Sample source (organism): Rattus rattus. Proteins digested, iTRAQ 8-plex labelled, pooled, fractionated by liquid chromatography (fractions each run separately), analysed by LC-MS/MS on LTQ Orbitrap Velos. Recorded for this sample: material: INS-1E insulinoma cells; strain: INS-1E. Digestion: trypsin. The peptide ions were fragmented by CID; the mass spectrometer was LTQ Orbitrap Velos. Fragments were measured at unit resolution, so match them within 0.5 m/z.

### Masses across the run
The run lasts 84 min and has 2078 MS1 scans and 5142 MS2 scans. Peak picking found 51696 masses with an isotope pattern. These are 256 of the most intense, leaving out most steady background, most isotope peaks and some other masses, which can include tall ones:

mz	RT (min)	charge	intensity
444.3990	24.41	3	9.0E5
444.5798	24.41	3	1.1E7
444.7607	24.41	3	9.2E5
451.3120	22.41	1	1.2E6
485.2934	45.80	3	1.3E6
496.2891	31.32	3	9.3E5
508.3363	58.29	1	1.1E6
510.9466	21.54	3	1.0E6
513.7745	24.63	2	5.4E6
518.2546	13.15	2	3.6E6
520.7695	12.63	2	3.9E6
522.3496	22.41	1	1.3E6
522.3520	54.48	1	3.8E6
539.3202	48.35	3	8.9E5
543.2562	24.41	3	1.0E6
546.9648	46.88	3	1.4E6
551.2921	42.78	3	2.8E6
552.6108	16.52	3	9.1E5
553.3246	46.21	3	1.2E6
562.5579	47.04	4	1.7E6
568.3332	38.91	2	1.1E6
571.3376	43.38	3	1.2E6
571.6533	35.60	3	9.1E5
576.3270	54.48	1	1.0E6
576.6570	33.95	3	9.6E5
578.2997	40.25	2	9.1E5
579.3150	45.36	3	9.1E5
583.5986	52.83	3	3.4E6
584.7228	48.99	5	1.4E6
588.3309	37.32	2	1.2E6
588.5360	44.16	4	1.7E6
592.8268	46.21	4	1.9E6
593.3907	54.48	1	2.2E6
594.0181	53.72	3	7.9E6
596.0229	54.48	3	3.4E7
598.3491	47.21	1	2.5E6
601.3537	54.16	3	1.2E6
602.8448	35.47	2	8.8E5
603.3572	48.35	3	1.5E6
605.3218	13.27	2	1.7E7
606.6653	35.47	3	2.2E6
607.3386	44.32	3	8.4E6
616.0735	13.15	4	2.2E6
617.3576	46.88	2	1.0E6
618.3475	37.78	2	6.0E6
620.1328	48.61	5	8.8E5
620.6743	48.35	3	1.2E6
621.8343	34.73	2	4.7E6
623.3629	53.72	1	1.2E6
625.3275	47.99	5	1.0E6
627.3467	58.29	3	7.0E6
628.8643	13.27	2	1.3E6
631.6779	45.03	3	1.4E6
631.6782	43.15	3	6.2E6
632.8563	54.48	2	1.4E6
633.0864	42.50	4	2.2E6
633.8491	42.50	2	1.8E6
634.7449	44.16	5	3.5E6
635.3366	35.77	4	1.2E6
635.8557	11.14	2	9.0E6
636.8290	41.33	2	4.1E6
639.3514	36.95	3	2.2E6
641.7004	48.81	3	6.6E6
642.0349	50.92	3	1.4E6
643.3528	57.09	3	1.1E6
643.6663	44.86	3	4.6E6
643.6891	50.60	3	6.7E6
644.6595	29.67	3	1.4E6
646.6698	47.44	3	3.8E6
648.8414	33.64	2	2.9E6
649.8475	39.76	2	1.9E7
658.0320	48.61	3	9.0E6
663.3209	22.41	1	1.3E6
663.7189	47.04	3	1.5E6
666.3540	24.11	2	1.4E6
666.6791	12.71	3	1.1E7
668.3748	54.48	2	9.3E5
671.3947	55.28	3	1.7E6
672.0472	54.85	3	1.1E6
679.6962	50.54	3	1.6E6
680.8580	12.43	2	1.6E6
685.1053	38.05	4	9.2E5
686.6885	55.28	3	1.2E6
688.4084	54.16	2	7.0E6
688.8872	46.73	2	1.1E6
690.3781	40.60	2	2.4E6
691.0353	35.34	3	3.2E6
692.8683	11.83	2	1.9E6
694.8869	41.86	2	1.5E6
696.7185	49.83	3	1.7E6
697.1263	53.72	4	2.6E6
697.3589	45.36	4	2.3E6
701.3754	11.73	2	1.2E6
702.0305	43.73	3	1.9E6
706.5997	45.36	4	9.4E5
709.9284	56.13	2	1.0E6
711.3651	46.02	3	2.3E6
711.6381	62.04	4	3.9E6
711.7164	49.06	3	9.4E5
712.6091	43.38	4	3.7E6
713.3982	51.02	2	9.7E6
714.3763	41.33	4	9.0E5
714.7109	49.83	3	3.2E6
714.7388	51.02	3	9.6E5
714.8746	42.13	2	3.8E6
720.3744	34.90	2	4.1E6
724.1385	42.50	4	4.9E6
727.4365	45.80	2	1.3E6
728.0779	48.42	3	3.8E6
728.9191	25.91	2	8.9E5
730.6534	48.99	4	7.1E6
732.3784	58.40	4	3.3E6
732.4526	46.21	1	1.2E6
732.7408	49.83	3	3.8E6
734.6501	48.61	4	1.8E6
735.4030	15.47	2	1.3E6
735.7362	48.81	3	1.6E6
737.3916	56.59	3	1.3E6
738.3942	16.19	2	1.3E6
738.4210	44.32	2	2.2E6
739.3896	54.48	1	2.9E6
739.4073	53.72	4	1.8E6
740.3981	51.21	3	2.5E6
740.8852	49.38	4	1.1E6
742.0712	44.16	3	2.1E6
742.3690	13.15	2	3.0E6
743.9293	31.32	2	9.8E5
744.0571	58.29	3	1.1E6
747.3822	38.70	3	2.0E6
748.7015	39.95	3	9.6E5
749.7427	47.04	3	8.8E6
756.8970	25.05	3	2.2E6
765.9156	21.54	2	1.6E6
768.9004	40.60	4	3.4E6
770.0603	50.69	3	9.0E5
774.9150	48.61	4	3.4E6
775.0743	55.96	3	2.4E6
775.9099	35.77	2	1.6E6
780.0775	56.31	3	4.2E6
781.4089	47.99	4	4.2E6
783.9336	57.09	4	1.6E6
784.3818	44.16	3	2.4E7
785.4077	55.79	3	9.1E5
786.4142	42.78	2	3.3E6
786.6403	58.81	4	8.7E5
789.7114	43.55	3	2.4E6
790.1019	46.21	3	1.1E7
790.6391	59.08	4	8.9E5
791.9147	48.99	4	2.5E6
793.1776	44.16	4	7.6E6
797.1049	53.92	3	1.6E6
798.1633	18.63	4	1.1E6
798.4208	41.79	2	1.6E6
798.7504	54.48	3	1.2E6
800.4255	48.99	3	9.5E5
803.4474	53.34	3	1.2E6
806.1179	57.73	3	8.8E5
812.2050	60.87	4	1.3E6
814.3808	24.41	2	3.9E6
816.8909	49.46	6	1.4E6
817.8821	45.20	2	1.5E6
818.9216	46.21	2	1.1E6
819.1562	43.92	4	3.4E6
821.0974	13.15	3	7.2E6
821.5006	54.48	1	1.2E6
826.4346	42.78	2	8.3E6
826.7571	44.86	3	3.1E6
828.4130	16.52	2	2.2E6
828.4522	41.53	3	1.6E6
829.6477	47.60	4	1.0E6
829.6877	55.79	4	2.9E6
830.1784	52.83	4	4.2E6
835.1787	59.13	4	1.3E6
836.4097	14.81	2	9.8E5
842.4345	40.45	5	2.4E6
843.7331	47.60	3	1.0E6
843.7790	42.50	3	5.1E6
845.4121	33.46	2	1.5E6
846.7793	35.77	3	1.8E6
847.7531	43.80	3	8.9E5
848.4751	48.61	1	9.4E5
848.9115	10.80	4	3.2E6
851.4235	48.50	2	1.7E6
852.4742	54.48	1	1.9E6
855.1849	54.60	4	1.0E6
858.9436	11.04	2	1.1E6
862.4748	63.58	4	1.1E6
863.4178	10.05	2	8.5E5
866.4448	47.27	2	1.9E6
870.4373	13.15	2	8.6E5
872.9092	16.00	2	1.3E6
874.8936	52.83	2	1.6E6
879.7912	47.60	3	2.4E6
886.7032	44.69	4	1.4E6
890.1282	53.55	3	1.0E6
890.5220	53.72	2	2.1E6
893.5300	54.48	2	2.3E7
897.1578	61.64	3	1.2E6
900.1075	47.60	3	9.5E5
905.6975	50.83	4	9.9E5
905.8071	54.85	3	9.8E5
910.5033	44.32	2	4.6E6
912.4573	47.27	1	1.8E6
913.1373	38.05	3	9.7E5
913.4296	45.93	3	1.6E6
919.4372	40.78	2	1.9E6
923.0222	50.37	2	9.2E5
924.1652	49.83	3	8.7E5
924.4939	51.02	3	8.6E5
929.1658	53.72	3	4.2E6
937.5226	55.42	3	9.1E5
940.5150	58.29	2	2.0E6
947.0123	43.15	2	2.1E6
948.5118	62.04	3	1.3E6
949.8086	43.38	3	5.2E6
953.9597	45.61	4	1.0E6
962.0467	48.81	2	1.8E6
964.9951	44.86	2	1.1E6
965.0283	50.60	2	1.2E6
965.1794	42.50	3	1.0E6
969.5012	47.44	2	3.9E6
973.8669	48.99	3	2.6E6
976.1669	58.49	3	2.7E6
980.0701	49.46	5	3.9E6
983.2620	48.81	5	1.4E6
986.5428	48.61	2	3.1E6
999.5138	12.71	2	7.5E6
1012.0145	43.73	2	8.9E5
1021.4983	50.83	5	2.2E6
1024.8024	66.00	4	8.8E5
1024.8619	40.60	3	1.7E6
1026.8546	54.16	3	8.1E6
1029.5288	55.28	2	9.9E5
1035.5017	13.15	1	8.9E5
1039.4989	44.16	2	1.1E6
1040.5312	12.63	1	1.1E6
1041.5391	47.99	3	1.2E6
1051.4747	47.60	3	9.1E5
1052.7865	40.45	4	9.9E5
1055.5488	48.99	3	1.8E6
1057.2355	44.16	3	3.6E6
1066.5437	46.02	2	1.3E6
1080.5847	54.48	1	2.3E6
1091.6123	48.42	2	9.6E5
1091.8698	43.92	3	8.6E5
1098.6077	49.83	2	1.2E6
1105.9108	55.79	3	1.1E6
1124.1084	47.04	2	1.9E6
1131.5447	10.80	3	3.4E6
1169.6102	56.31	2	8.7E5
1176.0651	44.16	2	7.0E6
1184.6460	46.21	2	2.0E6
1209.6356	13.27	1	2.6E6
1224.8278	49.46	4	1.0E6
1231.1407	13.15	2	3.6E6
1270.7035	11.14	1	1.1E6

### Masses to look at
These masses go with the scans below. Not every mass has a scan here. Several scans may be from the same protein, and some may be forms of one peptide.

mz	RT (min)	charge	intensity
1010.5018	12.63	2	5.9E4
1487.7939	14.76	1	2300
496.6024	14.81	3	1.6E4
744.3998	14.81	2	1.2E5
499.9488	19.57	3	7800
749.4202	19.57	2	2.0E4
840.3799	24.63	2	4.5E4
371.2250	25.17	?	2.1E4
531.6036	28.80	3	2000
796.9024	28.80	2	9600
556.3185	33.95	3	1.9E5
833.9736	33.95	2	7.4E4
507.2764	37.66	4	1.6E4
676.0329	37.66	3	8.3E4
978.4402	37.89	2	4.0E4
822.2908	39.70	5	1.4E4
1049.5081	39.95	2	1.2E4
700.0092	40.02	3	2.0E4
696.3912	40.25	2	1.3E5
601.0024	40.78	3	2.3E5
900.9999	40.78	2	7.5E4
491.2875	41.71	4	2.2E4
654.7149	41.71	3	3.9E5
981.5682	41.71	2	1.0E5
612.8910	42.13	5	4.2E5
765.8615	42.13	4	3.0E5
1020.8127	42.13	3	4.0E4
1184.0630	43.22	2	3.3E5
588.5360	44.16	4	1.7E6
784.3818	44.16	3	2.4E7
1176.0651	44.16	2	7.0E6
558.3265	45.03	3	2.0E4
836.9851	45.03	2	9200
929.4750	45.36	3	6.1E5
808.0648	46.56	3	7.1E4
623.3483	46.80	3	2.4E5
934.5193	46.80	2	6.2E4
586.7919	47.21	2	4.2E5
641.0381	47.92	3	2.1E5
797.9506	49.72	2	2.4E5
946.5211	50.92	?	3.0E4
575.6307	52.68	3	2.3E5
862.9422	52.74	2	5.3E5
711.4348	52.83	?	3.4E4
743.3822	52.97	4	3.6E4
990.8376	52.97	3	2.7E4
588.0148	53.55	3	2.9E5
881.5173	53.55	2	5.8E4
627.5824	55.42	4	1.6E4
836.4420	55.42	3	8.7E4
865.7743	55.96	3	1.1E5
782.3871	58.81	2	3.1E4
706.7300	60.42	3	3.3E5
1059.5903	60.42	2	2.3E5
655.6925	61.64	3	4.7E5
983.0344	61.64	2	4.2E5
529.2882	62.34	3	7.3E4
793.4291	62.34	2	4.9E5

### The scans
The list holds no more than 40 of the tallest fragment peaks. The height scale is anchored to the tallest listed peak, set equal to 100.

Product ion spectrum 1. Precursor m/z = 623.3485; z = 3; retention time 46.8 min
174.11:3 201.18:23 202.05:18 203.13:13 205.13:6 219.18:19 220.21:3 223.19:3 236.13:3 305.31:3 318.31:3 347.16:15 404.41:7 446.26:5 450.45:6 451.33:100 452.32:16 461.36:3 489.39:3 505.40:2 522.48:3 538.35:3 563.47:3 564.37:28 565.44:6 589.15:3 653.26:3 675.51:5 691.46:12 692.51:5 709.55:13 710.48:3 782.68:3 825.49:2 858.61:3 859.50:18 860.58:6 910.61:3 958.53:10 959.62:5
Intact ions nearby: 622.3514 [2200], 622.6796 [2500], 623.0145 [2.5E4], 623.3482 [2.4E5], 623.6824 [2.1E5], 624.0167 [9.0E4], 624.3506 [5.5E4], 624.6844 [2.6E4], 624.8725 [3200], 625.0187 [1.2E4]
What each peak is:
451.33  y1
564.37  y2
347.16  y3++
910.61  y4
505.40  y5++
404.41  b1
461.36  b2
691.46  b4
859.50  b6
958.53  b7
709.55  b10++
675.51  y3-NH3
452.32  y1 M+1
565.44  y2 M+1
860.58  b6 M+1
959.62  b7 M+1
Suggested sequence: [+304.2054]-VGDDPAVW[+31.9898]QLK[+304.2054]
Posterior probability: 0.90
Not ruled out: none found

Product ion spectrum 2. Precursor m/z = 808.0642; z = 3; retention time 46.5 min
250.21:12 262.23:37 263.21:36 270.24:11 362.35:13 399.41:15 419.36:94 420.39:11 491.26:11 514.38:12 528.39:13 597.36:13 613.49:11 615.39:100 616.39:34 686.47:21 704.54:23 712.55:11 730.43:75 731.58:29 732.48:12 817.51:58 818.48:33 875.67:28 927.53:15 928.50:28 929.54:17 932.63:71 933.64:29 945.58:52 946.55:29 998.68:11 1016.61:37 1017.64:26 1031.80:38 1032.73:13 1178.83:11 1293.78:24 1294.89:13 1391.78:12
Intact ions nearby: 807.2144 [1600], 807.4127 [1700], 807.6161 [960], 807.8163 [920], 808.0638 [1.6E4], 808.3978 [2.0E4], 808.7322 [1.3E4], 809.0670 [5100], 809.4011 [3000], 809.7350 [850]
What each peak is:
262.23  y2
399.41  y3
528.39  y4
615.39  y5
730.43  y6
817.51  y7
945.58  y8
1016.61  y9
1391.78  y12
419.36  b1
704.54  b4
932.63  b6
1031.80  b7
1178.83  b8
1293.78  b9
597.36  y5-H2O
927.53  y8-H2O
928.50  y8-NH3
686.47  b4-H2O
420.39  b1 M+1
616.39  y5 M+1
731.58  y6 M+1
818.48  y7 M+1
929.54  y8-NH3 M+1
933.64  b6 M+1
946.55  y8 M+1
1017.64  y9 M+1
1032.73  b7 M+1
1294.89  b9 M+1
Suggested sequence: [+304.2054]-NPSTVEVFDLAQSN[+0.9840]SEHSR
Posterior probability: 0.98
Not ruled out: none found

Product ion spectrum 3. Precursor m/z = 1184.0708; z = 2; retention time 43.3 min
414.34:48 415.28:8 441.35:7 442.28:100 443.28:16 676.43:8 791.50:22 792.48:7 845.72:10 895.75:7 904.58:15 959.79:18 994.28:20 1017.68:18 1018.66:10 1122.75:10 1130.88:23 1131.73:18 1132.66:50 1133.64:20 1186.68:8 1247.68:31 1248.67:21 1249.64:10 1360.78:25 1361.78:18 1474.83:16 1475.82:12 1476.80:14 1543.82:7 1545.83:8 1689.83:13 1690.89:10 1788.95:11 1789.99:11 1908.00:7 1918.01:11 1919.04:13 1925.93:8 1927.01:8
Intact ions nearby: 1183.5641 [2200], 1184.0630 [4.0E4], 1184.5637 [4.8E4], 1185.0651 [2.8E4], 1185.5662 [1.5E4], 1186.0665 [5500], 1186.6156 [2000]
What each peak is:
1925.93  y18
442.28  b1
676.43  b3
791.50  b4
904.58  b5
1017.68  b6
1132.66  b7
1247.68  b8
1360.78  b9
1474.83  b10
1689.83  b13
845.72  b13++
1788.95  b14
1918.01  b15
959.79  b15++
1908.00  y18-H2O
1543.82  b11-H2O
1122.75  b18-H2O++
414.34  a1
443.28  b1 M+1
792.48  b4 M+1
1018.66  b6 M+1
1133.64  b7 M+1
1248.67  b8 M+1
1361.78  b9 M+1
1475.82  b10 M+1
1690.89  b13 M+1
1789.99  b14 M+1
1919.04  b15 M+1
1927.01  y18 M+1
Suggested sequence: [+304.2054]-HPHDIIDDINSGAVEC[+57.0215]P[+15.9949]AS
Posterior probability: 0.40
Not ruled out: none found

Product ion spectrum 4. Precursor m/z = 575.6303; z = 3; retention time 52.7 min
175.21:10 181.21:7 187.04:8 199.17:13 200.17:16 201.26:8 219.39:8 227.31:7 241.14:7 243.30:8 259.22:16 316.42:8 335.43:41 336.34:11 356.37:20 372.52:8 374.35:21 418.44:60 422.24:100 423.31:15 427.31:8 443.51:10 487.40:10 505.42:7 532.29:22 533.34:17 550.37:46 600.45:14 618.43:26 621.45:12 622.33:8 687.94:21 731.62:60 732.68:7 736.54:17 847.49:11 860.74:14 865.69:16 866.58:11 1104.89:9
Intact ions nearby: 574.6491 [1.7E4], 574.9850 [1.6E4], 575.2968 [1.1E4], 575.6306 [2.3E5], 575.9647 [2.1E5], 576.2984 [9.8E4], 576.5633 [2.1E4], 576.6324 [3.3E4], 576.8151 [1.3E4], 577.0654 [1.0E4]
What each peak is:
175.21  y1
335.43  y2
422.24  y3
550.37  y4
621.45  y5
736.54  y6
865.69  y7
418.44  b1
505.42  b2
618.43  b3
731.62  b4
860.74  b5
1104.89  b7
532.29  y4-H2O
847.49  y7-H2O
487.40  b2-H2O
600.45  b3-H2O
423.31  y3 M+1
732.68  b4 M+1
Suggested sequence: [+304.2054]-LSLLEEDAQSC[+57.0215]R
Posterior probability: 0.99
Not ruled out: none found

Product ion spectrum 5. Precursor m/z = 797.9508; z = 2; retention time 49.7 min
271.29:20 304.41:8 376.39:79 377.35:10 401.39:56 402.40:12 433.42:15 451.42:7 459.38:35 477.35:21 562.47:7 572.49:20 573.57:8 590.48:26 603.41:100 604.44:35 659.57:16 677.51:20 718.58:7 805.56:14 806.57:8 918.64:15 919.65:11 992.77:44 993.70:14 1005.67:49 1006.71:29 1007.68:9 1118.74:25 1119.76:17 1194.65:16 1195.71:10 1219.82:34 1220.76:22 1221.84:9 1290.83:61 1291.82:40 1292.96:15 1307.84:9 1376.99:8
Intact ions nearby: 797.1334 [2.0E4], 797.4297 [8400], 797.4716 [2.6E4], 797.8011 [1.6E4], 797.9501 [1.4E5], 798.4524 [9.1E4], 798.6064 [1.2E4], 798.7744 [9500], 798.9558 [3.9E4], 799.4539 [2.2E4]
What each peak is:
401.39  y3
603.41  y5
718.58  y6
805.56  y7
918.64  y8
1005.67  y9
1118.74  y10
1219.82  y11
376.39  b1
477.35  b2
590.48  b3
677.51  b4
992.77  b7
1194.65  b9
1307.84  b10
271.29  y2-NH3
459.38  b2-H2O
572.49  b3-H2O
659.57  b4-H2O
562.47  a3
377.35  b1 M+1
402.40  y3 M+1
573.57  b3-H2O M+1
604.44  y5 M+1
806.57  y7 M+1
919.65  y8 M+1
993.70  b7 M+1
1006.71  y9 M+1
1119.76  y10 M+1
1195.71  b9 M+1
1220.76  y11 M+1
Suggested sequence: [+304.2054]-ATISLSDSDLLR
Posterior probability: 0.99
Not ruled out: none found

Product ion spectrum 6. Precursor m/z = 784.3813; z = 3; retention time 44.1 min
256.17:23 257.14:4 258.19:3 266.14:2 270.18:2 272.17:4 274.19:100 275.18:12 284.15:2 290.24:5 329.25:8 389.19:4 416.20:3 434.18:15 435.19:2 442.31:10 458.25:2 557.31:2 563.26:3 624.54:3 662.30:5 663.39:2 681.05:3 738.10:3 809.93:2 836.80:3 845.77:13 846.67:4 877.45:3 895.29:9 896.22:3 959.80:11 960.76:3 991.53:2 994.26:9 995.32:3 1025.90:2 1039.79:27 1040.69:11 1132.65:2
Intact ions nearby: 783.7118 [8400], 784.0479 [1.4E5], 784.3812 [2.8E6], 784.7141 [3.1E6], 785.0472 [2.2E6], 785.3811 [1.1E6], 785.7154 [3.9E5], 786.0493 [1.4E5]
What each peak is:
274.19  y3
434.18  y4
563.26  y5
662.30  y6
877.45  y9
991.53  y10
442.31  b1
270.18  b2++
1132.65  b7
624.54  b8++
681.05  b9++
738.10  b10++
809.93  b12++
845.77  b13++
895.29  b14++
959.80  b15++
1039.79  b16++
256.17  y3-H2O
416.20  y4-H2O
435.19  y4 M+1
663.39  y6 M+1
Suggested sequence: [+304.2054]-HPHDIIDDINSGAVEC[+57.0215]PAS
Posterior probability: 0.99
Not ruled out: none found

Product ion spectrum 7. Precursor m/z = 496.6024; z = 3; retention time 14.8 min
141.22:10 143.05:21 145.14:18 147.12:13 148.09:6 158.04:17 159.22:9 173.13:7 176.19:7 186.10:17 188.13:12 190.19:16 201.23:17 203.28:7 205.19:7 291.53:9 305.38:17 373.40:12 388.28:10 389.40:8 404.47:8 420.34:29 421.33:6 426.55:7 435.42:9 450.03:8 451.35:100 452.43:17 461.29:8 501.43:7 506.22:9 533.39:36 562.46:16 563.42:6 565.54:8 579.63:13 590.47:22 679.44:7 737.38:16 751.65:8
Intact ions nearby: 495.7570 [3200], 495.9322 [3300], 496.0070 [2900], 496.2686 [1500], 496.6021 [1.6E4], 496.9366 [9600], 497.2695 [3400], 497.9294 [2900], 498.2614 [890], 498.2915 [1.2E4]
What each peak is:
451.35  y1
579.63  y2
751.65  y4
450.03  y5++
420.34  b1
533.39  b2
590.47  b3
737.38  b4
562.46  a3 or y2-NH3
421.33  b1 M+1
452.43  y1 M+1
Suggested sequence: [+304.2054]-DLGM[+15.9949]GDQK[+304.2054]
Posterior probability: 0.99
Not ruled out: none found

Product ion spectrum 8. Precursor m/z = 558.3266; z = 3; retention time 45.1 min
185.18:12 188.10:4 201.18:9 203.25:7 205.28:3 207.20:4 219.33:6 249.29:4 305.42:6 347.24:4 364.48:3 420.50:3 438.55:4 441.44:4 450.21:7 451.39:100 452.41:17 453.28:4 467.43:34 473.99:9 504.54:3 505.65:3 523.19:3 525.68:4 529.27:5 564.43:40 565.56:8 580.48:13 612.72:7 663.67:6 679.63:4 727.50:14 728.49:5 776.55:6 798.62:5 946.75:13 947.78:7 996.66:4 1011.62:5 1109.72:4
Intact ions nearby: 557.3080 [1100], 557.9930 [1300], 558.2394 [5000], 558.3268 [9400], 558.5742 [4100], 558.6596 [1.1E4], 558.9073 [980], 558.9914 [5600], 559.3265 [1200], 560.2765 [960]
What each peak is:
451.39  y1
564.43  y2
727.50  y3
364.48  y3++
798.62  y4
776.55  b4
438.55  b5++
946.75  b6
473.99  b6++
1109.72  b7
452.41  y1 M+1
565.56  y2 M+1
728.49  y3 M+1
947.78  b6 M+1
Suggested sequence: [+304.2054]-DNIEVAYLK[+304.2054]
Posterior probability: 0.99
Not ruled out: none found

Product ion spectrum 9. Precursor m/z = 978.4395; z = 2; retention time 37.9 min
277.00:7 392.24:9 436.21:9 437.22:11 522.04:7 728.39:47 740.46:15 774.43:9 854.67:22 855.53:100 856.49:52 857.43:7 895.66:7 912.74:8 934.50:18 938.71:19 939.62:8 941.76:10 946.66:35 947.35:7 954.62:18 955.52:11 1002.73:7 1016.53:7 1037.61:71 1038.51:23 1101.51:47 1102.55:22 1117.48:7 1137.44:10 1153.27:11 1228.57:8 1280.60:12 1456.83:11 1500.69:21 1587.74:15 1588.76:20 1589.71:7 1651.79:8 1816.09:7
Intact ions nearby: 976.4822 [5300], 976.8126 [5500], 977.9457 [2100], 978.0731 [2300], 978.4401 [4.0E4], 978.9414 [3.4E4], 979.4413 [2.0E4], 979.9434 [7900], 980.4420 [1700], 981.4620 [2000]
What each peak is:
436.21  y3
728.39  y5
954.62  y7
1101.51  y8
392.24  b1
740.46  b4
855.53  b5
1228.57  b8
856.49  b5 M+1
955.52  y7 M+1
1102.55  y8 M+1
Suggested sequence: [+304.2054]-SGYQDM[+15.9949]PEYENFR
Posterior probability: 0.99
Not ruled out: none found

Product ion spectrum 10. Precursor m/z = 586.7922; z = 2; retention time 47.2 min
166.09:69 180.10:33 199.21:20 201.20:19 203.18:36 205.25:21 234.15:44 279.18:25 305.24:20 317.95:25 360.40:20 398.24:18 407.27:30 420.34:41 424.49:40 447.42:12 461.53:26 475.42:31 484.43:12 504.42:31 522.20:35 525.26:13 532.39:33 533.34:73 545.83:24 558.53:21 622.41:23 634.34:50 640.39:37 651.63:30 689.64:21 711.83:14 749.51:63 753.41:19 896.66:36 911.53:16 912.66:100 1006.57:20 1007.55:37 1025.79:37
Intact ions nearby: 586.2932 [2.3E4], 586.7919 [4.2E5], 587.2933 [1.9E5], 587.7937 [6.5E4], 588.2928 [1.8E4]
What each peak is: nothing assigned
Suggested sequence: not identified

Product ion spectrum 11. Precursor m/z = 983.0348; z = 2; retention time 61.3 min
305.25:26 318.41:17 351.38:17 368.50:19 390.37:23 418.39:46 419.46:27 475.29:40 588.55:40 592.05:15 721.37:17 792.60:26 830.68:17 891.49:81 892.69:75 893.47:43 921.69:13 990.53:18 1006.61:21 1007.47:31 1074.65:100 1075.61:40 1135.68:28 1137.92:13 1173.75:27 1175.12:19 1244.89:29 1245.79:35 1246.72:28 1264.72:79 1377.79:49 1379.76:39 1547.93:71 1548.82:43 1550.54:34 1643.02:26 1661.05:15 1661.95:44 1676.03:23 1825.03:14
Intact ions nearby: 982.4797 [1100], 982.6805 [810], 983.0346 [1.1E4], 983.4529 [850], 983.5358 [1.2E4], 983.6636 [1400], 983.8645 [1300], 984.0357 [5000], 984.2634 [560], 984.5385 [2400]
What each peak is:
721.37  y6
792.60  y7
891.49  y8
1006.61  y9
1135.68  y10
1264.72  y11
1377.79  y12
1547.93  y14
418.39  b1
475.29  b2
588.55  b3
830.68  b5
1074.65  b7
1173.75  b8
1244.89  b9
390.37  a1
1075.61  b7 M+1
1548.82  y14 M+1
Suggested sequence: [+304.2054]-LGLIEEDVASSC[+57.0215]VLR
Posterior probability: 0.99
Not ruled out: none found

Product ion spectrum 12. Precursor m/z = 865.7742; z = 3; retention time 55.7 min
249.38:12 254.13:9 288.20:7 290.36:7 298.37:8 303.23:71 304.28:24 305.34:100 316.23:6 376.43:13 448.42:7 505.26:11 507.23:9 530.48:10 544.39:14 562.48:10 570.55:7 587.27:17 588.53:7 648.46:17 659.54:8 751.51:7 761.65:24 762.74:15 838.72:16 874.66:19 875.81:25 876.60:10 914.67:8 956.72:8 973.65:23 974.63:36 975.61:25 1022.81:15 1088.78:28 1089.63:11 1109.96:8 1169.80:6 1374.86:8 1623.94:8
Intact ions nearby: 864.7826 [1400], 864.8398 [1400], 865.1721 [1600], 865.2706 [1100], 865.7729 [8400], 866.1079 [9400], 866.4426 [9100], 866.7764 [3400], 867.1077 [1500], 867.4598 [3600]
What each peak is: nothing assigned
Suggested sequence: unassigned

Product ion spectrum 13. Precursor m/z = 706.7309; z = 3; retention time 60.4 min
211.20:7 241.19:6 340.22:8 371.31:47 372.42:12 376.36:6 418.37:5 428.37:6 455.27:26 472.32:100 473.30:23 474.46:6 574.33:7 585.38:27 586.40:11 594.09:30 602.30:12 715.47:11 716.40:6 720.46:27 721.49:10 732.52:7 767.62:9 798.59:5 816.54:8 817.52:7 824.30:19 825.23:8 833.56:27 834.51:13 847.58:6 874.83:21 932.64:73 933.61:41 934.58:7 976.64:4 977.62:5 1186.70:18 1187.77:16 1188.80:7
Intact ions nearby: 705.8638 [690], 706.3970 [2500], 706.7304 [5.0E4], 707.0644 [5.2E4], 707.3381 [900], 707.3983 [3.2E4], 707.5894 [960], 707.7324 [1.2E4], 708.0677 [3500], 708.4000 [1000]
What each peak is:
371.31  y3
472.32  y4
585.38  y5
732.52  y6
847.58  y7
976.64  y8
1186.70  y10
594.09  y10++
376.36  b1
720.46  b4
833.56  b5
932.64  b6
767.62  b11++
824.30  b12++
874.83  b13++
455.27  y4-NH3
715.47  y6-NH3
574.33  b3-NH3
816.54  b5-NH3
372.42  y3 M+1
473.30  y4 M+1
586.40  y5 M+1
716.40  y6-NH3 M+1
721.49  b4 M+1
834.51  b5 M+1
933.61  b6 M+1
1187.77  y10 M+1
Suggested sequence: [+304.2054]-ASQELVPIEDFITPVR
Posterior probability: 0.99
Not ruled out: none found

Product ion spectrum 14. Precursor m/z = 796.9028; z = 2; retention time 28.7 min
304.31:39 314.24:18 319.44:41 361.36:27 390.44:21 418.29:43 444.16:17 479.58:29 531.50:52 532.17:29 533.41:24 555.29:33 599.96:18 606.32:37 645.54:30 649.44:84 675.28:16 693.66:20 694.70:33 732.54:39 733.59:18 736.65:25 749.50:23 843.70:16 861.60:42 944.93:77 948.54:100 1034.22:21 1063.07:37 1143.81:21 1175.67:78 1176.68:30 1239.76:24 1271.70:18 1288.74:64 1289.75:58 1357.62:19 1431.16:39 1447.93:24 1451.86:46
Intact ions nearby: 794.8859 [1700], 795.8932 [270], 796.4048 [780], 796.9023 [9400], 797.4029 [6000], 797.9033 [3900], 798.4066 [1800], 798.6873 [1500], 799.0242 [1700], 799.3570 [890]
What each peak is:
304.31  y2
675.28  y5
948.54  y8
531.50  y9++
1175.67  y10
418.29  b1
532.17  b2
645.54  b3
843.70  b5-H2O
1271.70  b9-H2O
390.44  a1
732.54  y6 or b4
861.60  y7 or b5
1176.68  y10 M+1
Suggested sequence: [+304.2054]-INISEGNC[+57.0215]PER
Posterior probability: 0.99
Not ruled out: none found

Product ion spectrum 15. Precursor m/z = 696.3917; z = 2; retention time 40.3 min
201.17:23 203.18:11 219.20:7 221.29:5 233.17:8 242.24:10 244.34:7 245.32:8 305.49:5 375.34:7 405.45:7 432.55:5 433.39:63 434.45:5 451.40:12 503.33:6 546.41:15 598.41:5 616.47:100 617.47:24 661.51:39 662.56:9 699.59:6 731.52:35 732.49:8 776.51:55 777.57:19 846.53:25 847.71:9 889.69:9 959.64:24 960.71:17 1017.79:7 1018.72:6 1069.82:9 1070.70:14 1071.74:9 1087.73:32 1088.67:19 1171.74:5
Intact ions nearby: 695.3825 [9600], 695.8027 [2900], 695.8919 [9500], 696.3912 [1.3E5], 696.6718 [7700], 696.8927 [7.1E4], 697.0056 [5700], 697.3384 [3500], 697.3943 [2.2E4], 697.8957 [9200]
What each peak is:
375.34  y3
503.33  y4
616.47  y5
731.52  y6
846.53  y7
959.64  y8
433.39  b1
546.41  b2
661.51  b3
776.51  b4
889.69  b5
1017.79  b6
244.34  y2-H2O
245.32  y2-NH3
598.41  y5-H2O
405.45  a1
434.45  b1 M+1
617.47  y5 M+1
662.56  b3 M+1
732.49  y6 M+1
777.57  b4 M+1
847.71  y7 M+1
960.71  y8 M+1
Suggested sequence: [+304.2054]-QIN[+0.9840]DIQLSR
Posterior probability: 0.99
Not ruled out: none found

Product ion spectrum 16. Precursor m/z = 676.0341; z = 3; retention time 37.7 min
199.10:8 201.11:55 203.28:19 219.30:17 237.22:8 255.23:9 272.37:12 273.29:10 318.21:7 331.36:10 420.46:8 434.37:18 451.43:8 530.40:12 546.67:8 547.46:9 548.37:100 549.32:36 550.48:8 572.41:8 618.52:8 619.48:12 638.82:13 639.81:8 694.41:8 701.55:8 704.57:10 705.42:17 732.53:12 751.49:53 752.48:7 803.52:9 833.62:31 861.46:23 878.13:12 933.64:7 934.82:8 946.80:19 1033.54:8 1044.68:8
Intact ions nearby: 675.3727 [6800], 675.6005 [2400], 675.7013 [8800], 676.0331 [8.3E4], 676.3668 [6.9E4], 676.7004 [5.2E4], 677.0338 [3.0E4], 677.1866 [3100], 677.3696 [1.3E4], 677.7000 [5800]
What each peak is:
272.37  y2
704.57  y3
833.62  y4
946.80  y5
638.82  y8++
434.37  b1
751.49  b4
878.13  b10++
255.23  y2-NH3
933.64  b6-H2O
752.48  b4 M+1
Suggested sequence: [+304.2054]-EDSDLSELEK[+304.2054]PR
Posterior probability: 0.99
Not ruled out: none found

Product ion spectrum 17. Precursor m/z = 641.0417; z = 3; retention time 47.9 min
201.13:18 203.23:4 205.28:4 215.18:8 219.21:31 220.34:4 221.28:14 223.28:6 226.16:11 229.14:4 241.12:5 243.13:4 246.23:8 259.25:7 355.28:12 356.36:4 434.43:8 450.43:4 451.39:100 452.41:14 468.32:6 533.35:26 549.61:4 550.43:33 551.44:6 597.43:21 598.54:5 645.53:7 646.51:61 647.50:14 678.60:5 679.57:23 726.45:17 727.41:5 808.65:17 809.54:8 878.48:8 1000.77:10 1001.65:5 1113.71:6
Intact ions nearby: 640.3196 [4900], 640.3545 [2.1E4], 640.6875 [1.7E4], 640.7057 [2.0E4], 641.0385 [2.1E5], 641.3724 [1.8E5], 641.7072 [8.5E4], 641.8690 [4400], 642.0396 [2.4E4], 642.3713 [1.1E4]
What each peak is:
451.39  y1
226.16  y1++
550.43  y2
679.57  y3
808.65  y4
533.35  b2
646.51  b3
1000.77  b6
1113.71  b7
452.41  y1 M+1
551.44  y2 M+1
647.50  b3 M+1
809.54  y4 M+1
1001.65  b6 M+1
Suggested sequence: [+304.2054]-EVIPQEIEEVK[+304.2054]
Posterior probability: 0.99
Not ruled out: none found

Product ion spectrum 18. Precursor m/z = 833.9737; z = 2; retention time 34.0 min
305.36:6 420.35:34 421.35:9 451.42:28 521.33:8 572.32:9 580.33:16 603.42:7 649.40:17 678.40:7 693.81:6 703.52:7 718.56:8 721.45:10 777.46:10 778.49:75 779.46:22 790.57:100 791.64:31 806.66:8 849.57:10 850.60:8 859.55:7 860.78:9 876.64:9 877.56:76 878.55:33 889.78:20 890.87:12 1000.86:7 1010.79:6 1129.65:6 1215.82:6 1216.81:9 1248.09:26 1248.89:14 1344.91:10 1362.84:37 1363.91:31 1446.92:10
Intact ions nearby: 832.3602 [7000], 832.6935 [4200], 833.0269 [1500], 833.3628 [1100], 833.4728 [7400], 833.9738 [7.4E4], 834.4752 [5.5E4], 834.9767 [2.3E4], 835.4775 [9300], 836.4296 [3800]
What each peak is:
451.42  y1
580.33  y2
790.57  y4
889.78  y5
420.35  b1
521.33  b2
649.40  b3
778.49  b4
877.56  b5
1216.81  b8
1000.86  y6-H2O
1129.65  y7-NH3
859.55  b5-H2O
849.57  a5
421.35  b1 M+1
779.46  b4 M+1
791.64  y4 M+1
878.55  b5 M+1
890.87  y5 M+1
Suggested sequence: [+304.2054]-DTQEVPLEK[+304.2054]
Posterior probability: 0.99
Not ruled out: none found

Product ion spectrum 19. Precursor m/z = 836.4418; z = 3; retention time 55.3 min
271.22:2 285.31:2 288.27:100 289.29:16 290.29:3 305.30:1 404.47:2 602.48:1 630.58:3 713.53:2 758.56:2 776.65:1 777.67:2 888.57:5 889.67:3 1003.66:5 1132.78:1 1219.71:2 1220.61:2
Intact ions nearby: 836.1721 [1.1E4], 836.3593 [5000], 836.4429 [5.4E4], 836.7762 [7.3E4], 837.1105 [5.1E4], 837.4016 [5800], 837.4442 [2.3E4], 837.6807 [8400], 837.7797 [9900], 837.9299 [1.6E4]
What each peak is:
288.27  y2
1003.66  y9
1219.71  y11
404.47  b1
630.58  b3
777.67  b4
Suggested sequence: [+304.2054]-VLIM[+15.9949]HGGLFSEDGVTLDDIR
Posterior probability: 0.90
Not ruled out: none found

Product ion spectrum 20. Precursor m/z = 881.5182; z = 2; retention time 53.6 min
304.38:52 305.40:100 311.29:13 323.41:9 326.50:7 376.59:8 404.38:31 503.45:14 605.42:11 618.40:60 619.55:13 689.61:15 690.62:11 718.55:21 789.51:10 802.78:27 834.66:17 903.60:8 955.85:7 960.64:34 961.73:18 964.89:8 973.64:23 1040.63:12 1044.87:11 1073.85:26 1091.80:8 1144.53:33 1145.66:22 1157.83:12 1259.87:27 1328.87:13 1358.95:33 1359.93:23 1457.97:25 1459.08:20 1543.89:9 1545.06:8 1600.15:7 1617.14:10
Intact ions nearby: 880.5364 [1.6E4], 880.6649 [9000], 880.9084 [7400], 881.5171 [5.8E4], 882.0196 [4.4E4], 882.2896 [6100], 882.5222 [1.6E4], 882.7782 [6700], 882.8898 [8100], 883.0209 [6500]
What each peak is:
605.42  y3
718.55  y4
789.51  y5
903.60  y6
960.64  y7
1073.85  y8
1144.53  y9
1259.87  y10
1358.95  y11
404.38  b1
503.45  b2
618.40  b3
689.61  b4
802.78  b5
973.64  b7
1044.87  b8
1157.83  b9
955.85  b7-H2O
376.59  a1
619.55  b3 M+1
961.73  y7 M+1
1145.66  y9 M+1
1359.93  y11 M+1
Suggested sequence: [+304.2054]-VVDALGNAID[-18.0106]GK[+304.2054]
Posterior probability: 0.90
Not ruled out: none found

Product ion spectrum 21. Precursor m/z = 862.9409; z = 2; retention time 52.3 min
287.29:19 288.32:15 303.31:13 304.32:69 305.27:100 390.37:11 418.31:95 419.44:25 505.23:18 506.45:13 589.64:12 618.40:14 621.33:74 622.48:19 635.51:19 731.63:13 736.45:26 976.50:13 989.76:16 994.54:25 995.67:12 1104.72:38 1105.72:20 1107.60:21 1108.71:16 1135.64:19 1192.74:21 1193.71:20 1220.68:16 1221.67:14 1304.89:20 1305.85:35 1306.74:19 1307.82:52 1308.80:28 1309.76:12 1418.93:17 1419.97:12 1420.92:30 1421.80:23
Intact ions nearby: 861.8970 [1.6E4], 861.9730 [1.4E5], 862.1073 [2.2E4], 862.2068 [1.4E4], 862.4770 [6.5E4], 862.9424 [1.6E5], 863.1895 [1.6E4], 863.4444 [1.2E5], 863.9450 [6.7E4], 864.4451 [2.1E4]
Same neutral mass as scan 4, at another charge and at about the same time. The peaks in common include that scan's b1, b3, b4, b7, y5 and y6.
What each peak is:
621.33  y5
736.45  y6
994.54  y8
1107.60  y9
1220.68  y10
1307.82  y11
418.31  b1
618.40  b3
731.63  b4
989.76  b6
1104.72  b7
976.50  y8-H2O
390.37  a1
419.44  b1 M+1
622.48  y5 M+1
995.67  y8 M+1
1105.72  b7 M+1
1108.71  y9 M+1
1221.67  y10 M+1
1308.80  y11 M+1
Suggested sequence: [+304.2054]-LSLLEEDAQSC[+57.0215]R
Posterior probability: 0.99
Not ruled out: none found

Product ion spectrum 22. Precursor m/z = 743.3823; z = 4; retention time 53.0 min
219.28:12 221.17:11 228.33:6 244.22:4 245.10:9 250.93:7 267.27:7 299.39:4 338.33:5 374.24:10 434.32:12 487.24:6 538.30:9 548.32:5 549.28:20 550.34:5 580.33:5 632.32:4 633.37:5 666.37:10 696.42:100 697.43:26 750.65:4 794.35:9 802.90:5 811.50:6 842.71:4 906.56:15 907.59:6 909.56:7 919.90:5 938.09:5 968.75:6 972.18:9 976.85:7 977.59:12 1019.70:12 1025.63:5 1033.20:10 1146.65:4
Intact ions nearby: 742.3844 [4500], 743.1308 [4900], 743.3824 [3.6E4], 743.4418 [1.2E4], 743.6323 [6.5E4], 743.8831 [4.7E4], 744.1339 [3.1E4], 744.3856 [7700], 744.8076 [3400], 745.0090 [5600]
What each peak is:
338.33  y2
538.30  y4
666.37  y5
794.35  y6
909.56  y7
976.85  y13++
1033.20  y14++
434.32  b1
549.28  b2
696.42  b3
906.56  b5
1019.70  b6
550.34  b2 M+1
697.43  b3 M+1
907.59  b5 M+1
Suggested sequence: [+304.2054]-EDM[+15.9949]PIINSFFK[+304.2054]DDQQSLYR
Posterior probability: 0.99
Not ruled out: none found

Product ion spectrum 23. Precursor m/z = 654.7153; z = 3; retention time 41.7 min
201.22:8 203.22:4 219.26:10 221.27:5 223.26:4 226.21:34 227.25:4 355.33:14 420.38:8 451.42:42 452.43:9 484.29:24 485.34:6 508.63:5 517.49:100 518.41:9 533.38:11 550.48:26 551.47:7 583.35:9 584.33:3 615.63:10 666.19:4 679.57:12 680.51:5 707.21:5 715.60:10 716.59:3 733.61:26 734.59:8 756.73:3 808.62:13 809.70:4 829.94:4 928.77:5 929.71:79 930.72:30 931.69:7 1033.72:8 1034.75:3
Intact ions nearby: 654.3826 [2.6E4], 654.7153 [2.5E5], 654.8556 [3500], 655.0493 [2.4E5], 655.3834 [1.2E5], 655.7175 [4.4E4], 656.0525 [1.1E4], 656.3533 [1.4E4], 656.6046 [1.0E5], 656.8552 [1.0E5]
What each peak is:
451.42  y1
226.21  y1++
550.48  y2
679.57  y3
808.62  y4
1033.72  y6
517.49  y6++
615.63  y8++
666.19  y9++
420.38  b1
533.38  b2
733.61  b4
929.71  b6
756.73  b11++
715.60  b4-H2O or y10++
452.43  y1 M+1
551.47  y2 M+1
680.51  y3 M+1
734.59  b4 M+1
809.70  y4 M+1
930.72  b6 M+1
1034.75  y6 M+1
Suggested sequence: [+304.2054]-DIVTPVPQEEVK[+304.2054]
Posterior probability: 0.99
Not ruled out: none found

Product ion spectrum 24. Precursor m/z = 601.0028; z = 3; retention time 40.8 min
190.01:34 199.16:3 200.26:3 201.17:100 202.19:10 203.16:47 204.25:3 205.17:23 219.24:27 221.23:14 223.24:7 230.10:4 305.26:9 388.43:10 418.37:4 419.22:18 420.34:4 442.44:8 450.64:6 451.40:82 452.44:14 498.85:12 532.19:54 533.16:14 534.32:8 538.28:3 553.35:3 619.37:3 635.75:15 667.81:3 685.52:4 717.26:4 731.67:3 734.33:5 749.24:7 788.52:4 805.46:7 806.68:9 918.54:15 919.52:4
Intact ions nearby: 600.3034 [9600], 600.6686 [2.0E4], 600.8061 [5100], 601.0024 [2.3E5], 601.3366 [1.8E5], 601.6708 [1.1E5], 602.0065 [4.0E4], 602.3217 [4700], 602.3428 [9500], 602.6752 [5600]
What each peak is:
451.40  y1
442.44  y2++
498.85  y3++
635.75  y6++
749.24  y8++
806.68  y9++
538.28  y9+++
190.01  b1
305.26  b2
419.22  b3
532.19  b4
619.37  b5
734.33  b6
805.46  b7
918.54  b8
420.34  b3 M+1
452.44  y1 M+1
533.16  b4 M+1
919.52  b8 M+1
Suggested sequence: [+42.0106]-M[+15.9949]DNLSDALK[+304.2054]K[+304.2054]
Posterior probability: 0.99
Not ruled out: none found

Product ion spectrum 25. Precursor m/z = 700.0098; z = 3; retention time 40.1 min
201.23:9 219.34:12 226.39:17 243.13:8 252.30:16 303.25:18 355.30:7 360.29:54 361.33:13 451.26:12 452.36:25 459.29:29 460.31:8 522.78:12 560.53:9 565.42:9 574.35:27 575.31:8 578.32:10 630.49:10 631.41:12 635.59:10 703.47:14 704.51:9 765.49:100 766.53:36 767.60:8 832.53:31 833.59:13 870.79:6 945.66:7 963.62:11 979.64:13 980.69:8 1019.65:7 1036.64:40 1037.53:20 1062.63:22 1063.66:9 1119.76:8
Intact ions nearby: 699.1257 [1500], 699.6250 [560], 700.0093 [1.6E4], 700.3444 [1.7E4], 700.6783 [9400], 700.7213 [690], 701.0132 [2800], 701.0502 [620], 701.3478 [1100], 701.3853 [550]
What each peak is:
303.25  y2
360.29  y3
459.29  y4
574.35  y5
703.47  y6
832.53  y7
979.64  y8
1036.64  y9
452.36  b1
765.49  b4
963.62  b6
1062.63  b7
1119.76  b8
560.53  b8++
1019.65  y9-NH3
945.66  b6-H2O
361.33  y3 M+1
460.31  y4 M+1
575.31  y5 M+1
766.53  b4 M+1
833.59  y7 M+1
980.69  y8 M+1
1037.53  y9 M+1
1063.66  b7 M+1
Suggested sequence: [+304.2054]-M[+15.9949]NQAPTVGFEEDVGQR
Posterior probability: 0.99
Not ruled out: none found

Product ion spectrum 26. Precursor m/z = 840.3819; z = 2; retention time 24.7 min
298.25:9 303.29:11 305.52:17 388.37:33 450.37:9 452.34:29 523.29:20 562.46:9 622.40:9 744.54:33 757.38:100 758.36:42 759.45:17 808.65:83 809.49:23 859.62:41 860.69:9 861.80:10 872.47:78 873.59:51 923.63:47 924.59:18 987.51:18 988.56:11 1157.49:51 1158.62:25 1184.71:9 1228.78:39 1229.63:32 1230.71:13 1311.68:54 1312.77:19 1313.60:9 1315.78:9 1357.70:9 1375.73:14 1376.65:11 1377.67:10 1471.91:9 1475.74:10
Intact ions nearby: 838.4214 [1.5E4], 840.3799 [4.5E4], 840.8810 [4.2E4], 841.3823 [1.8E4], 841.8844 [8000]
What each peak is:
757.38  y6
872.47  y7
987.51  y8
1157.49  y10
1228.78  y11
452.34  b1
523.29  b2
808.65  b5
923.63  b6
562.46  b3-H2O
758.36  y6 M+1
809.49  b5 M+1
873.59  y7 M+1
924.59  b6 M+1
988.56  y8 M+1
1158.62  y10 M+1
1229.63  y11 M+1
Suggested sequence: [+304.2054]-M[+15.9949]AGIDDC[+57.0215]YTSAR
Posterior probability: 0.90
Not ruled out: none found

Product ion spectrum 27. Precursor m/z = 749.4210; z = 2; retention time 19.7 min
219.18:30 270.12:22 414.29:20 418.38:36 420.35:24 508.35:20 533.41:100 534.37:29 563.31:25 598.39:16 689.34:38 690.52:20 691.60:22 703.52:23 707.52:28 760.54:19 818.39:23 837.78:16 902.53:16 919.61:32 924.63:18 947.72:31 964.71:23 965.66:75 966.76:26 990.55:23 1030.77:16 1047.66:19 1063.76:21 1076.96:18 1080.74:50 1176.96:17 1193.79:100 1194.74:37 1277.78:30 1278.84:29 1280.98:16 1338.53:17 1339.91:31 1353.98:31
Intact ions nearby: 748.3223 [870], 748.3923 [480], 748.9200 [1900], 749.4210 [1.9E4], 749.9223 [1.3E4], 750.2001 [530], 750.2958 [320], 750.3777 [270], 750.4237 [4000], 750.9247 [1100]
What each peak is:
508.35  y2
707.52  y4
965.66  y6
1080.74  y7
418.38  b1
533.41  b2
919.61  b5
990.55  b6
1047.66  b7
902.53  b5-NH3
534.37  b2 M+1
966.76  y6 M+1
Suggested sequence: [+304.2054]-LDEEQAGK[+304.2054]
Posterior probability: 0.99
Not ruled out: none found

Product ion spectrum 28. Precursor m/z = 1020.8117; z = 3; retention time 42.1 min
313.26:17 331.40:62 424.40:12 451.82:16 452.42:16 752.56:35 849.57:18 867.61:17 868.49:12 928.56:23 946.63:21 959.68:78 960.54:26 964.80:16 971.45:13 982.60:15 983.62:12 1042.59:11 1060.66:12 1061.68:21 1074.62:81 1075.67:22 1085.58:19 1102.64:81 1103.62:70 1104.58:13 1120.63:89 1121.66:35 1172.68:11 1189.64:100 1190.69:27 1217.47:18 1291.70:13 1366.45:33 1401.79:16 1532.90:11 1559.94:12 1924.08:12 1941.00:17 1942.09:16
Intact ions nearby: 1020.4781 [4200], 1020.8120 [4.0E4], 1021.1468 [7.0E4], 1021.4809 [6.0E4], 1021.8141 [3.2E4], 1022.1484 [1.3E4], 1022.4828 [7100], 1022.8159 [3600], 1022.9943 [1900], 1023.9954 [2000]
What each peak is:
331.40  y2
1120.63  y9
452.42  b1
959.68  b6
1074.62  b7
1189.64  b8
1532.90  b11
1941.00  b14
313.26  y2-H2O
1102.64  y9-H2O
1042.59  y17-H2O++
1401.79  b10-H2O
424.40  a1
960.54  b6 M+1
1075.67  b7 M+1
1103.62  y9-H2O M+1
1121.66  y9 M+1
1190.69  b8 M+1
1942.09  b14 M+1
Suggested sequence: [+304.2054]-FTGSFDDDTELHRDPYGEEVDRR
Posterior probability: 0.90
Not ruled out: none found

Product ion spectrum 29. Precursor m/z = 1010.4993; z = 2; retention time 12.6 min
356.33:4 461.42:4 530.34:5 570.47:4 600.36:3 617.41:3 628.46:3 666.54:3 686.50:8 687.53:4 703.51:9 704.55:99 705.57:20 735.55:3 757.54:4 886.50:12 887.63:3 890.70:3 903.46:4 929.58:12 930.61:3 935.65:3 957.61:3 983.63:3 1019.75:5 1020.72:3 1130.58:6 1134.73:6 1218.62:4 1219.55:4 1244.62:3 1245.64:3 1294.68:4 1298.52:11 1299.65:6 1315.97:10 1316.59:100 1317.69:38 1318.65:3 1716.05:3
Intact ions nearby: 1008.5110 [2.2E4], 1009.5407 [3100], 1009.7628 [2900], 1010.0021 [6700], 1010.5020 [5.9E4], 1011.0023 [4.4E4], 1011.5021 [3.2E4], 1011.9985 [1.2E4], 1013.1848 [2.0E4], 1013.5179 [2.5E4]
What each peak is: nothing assigned
Suggested sequence: no confident match

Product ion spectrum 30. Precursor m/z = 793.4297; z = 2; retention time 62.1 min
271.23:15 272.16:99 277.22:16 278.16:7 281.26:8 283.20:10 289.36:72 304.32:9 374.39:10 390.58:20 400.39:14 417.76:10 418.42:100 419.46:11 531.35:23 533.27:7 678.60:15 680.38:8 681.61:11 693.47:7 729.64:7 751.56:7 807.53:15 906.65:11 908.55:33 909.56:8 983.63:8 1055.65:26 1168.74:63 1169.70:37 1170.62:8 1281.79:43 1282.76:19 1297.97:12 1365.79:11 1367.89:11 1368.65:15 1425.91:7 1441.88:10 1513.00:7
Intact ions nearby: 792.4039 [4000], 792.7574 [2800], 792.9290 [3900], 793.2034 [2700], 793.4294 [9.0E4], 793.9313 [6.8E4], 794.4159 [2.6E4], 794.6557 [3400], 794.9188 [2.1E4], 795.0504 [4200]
What each peak is:
289.36  y2
533.27  y4
680.38  y5
908.55  y7
1055.65  y8
531.35  b2
678.60  b3
807.53  b4
906.65  b5
1297.97  b8
271.23  y2-H2O
400.39  y3-H2O
390.58  a1 or y6++
418.42  y3 or b1
1168.74  y9 or b7
909.56  y7 M+1
Suggested sequence: [+304.2054]-ILFEVFDENR
Posterior probability: 0.65
Not ruled out: [+304.2054]-LLFEVFDENR 0.35
These differ only by I and L, which have the same mass.

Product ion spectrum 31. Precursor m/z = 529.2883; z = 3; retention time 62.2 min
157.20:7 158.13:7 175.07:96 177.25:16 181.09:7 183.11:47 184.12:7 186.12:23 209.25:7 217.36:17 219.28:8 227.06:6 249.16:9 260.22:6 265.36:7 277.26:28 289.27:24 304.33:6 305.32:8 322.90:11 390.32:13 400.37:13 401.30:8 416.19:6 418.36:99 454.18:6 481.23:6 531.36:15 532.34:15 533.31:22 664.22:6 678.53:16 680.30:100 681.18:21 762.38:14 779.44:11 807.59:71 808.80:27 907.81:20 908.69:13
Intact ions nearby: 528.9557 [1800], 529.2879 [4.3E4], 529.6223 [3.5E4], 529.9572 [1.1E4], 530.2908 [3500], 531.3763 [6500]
What each peak is:
175.07  y1
289.27  y2
533.31  y4
680.30  y5
779.44  y6
531.36  b2
678.53  b3
807.59  b4
157.20  y1-H2O
158.13  y1-NH3
762.38  y6-NH3
390.32  y6++ or a1
418.36  b1 or y3
681.18  y5 M+1
Suggested sequence: [+304.2054]-ILFEVFDENR
Posterior probability: 0.65
Not ruled out: [+304.2054]-LLFEVFDENR 0.35
These differ only by I and L, which have the same mass.

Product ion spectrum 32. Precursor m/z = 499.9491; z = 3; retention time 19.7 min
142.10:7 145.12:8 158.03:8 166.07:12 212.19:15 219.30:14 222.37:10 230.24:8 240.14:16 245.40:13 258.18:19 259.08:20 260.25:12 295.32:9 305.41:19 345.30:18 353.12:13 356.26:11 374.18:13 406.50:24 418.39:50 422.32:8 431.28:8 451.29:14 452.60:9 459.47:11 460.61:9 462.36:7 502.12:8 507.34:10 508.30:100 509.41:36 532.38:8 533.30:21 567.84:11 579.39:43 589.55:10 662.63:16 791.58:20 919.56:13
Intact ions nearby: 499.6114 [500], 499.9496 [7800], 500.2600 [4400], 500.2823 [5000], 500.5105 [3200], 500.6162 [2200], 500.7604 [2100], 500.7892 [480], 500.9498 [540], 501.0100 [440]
Same neutral mass as scan 27, in a different charge state and at about the same time. Recurring here: that scan's b1, b2, b5 and y2.
What each peak is:
451.29  y1
508.30  y2
579.39  y3
418.39  b1
533.30  b2
791.58  b4
919.56  b5
509.41  y2 M+1
Suggested sequence: [+304.2054]-LDEEQAGK[+304.2054]
Posterior probability: 0.99
Not ruled out: none found

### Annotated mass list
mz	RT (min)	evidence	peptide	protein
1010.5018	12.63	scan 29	no label	-
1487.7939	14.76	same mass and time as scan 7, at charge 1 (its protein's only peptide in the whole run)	[+304.2054]-DLGM[+15.9949]GDQK[+304.2054]	Slc9a7 (rests on one peptide)
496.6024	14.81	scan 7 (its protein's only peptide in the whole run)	[+304.2054]-DLGM[+15.9949]GDQK[+304.2054]	Slc9a7 (rests on one peptide)
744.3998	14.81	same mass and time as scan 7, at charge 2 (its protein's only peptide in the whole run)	[+304.2054]-DLGM[+15.9949]GDQK[+304.2054]	Slc9a7 (rests on one peptide)
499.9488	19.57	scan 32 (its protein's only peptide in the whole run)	[+304.2054]-LDEEQAGK[+304.2054]	Ddx24 (rests on one peptide)
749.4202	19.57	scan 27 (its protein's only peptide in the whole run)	[+304.2054]-LDEEQAGK[+304.2054]	Ddx24 (rests on one peptide)
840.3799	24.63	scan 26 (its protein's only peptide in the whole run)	[+304.2054]-M[+15.9949]AGIDDC[+57.0215]YTSAR	Rps2 (rests on one peptide)
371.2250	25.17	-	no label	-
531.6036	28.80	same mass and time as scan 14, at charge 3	[+304.2054]-INISEGNC[+57.0215]PER	Pcbp2
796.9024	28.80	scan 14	[+304.2054]-INISEGNC[+57.0215]PER	Pcbp2
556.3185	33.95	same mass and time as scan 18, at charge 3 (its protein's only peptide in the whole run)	[+304.2054]-DTQEVPLEK[+304.2054]	Ythdf2 (rests on one peptide)
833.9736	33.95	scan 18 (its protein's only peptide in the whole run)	[+304.2054]-DTQEVPLEK[+304.2054]	Ythdf2 (rests on one peptide)
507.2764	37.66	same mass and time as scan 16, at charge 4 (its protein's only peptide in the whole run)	[+304.2054]-EDSDLSELEK[+304.2054]PR	Pds5b (rests on one peptide)
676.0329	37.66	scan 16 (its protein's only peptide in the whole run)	[+304.2054]-EDSDLSELEK[+304.2054]PR	Pds5b (rests on one peptide)
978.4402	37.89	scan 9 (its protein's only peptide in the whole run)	[+304.2054]-SGYQDM[+15.9949]PEYENFR	a variant or close relative of Sec23b (rests on one peptide)
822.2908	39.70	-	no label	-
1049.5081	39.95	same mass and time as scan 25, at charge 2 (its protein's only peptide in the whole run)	[+304.2054]-M[+15.9949]NQAPTVGFEEDVGQR	St6galnac4 (rests on one peptide)
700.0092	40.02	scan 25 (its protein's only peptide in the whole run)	[+304.2054]-M[+15.9949]NQAPTVGFEEDVGQR	St6galnac4 (rests on one peptide)
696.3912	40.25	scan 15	[+304.2054]-QIN[+0.9840]DIQLSR	Eif3i
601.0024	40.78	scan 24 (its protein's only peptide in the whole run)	[+42.0106]-M[+15.9949]DNLSDALK[+304.2054]K[+304.2054]	Rap1gds1 (rests on one peptide)
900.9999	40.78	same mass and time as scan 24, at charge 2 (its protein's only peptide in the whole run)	[+42.0106]-M[+15.9949]DNLSDALK[+304.2054]K[+304.2054]	Rap1gds1 (rests on one peptide)
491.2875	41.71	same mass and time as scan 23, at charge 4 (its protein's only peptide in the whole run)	[+304.2054]-DIVTPVPQEEVK[+304.2054]	Cadps (rests on one peptide)
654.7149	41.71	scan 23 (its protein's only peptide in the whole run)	[+304.2054]-DIVTPVPQEEVK[+304.2054]	Cadps (rests on one peptide)
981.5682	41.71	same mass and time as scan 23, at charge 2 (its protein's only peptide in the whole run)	[+304.2054]-DIVTPVPQEEVK[+304.2054]	Cadps (rests on one peptide)
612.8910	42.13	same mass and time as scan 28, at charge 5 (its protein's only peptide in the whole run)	[+304.2054]-FTGSFDDDTELHRDPYGEEVDRR	Sec16a (rests on one peptide)
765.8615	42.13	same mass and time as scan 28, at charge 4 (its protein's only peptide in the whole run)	[+304.2054]-FTGSFDDDTELHRDPYGEEVDRR	Sec16a (rests on one peptide)
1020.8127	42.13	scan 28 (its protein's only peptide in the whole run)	[+304.2054]-FTGSFDDDTELHRDPYGEEVDRR	Sec16a (rests on one peptide)
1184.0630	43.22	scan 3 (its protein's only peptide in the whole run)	[+304.2054]-HPHDIIDDINSGAVEC[+57.0215]P[+15.9949]AS (only a guess)	Rpl12, if the peptide is right (rests on one peptide)
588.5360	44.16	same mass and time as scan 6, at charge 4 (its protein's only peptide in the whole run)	[+304.2054]-HPHDIIDDINSGAVEC[+57.0215]PAS	Rpl12 (rests on one peptide)
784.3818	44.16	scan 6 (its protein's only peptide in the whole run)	[+304.2054]-HPHDIIDDINSGAVEC[+57.0215]PAS	Rpl12 (rests on one peptide)
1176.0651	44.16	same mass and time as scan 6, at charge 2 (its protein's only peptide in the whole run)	[+304.2054]-HPHDIIDDINSGAVEC[+57.0215]PAS	Rpl12 (rests on one peptide)
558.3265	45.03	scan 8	[+304.2054]-DNIEVAYLK[+304.2054]	Ide
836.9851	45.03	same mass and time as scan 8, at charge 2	[+304.2054]-DNIEVAYLK[+304.2054]	Ide
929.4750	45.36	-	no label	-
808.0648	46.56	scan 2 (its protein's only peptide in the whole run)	[+304.2054]-NPSTVEVFDLAQSN[+0.9840]SEHSR	Pfas (rests on one peptide)
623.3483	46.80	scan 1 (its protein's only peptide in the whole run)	[+304.2054]-VGDDPAVW[+31.9898]QLK[+304.2054]	Tln1 (rests on one peptide)
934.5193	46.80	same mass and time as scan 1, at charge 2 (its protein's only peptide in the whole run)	[+304.2054]-VGDDPAVW[+31.9898]QLK[+304.2054]	Tln1 (rests on one peptide)
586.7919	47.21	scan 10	no label	-
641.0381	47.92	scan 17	[+304.2054]-EVIPQEIEEVK[+304.2054]	Dst
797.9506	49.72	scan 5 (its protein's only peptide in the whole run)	[+304.2054]-ATISLSDSDLLR	Dhx30 (rests on one peptide)
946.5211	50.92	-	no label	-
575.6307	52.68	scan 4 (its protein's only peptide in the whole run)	[+304.2054]-LSLLEEDAQSC[+57.0215]R	Mms19 (rests on one peptide)
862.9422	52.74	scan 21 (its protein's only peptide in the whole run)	[+304.2054]-LSLLEEDAQSC[+57.0215]R	Mms19 (rests on one peptide)
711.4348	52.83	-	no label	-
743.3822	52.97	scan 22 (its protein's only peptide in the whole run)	[+304.2054]-EDM[+15.9949]PIINSFFK[+304.2054]DDQQSLYR	Mia3 (rests on one peptide)
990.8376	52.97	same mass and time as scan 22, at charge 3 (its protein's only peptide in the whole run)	[+304.2054]-EDM[+15.9949]PIINSFFK[+304.2054]DDQQSLYR	Mia3 (rests on one peptide)
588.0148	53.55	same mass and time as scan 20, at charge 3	[+304.2054]-VVDALGNAID[-18.0106]GK[+304.2054]	Atp5f1a
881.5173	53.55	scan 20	[+304.2054]-VVDALGNAID[-18.0106]GK[+304.2054]	Atp5f1a
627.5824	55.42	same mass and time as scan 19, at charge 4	[+304.2054]-VLIM[+15.9949]HGGLFSEDGVTLDDIR	Ppp5c
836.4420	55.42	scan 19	[+304.2054]-VLIM[+15.9949]HGGLFSEDGVTLDDIR	Ppp5c
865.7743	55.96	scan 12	no label	-
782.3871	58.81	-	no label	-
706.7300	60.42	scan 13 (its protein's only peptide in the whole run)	[+304.2054]-ASQELVPIEDFITPVR	Mrpl40 (rests on one peptide)
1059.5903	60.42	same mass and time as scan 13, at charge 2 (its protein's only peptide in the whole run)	[+304.2054]-ASQELVPIEDFITPVR	Mrpl40 (rests on one peptide)
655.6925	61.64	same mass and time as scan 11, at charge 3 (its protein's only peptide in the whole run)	[+304.2054]-LGLIEEDVASSC[+57.0215]VLR	Srrm2 (rests on one peptide)
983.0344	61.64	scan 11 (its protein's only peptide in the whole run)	[+304.2054]-LGLIEEDVASSC[+57.0215]VLR	Srrm2 (rests on one peptide)
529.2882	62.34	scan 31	[+304.2054]-ILFEVFDENR (I or L uncertain)	Nedd4
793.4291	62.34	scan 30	[+304.2054]-ILFEVFDENR (I or L uncertain)	Nedd4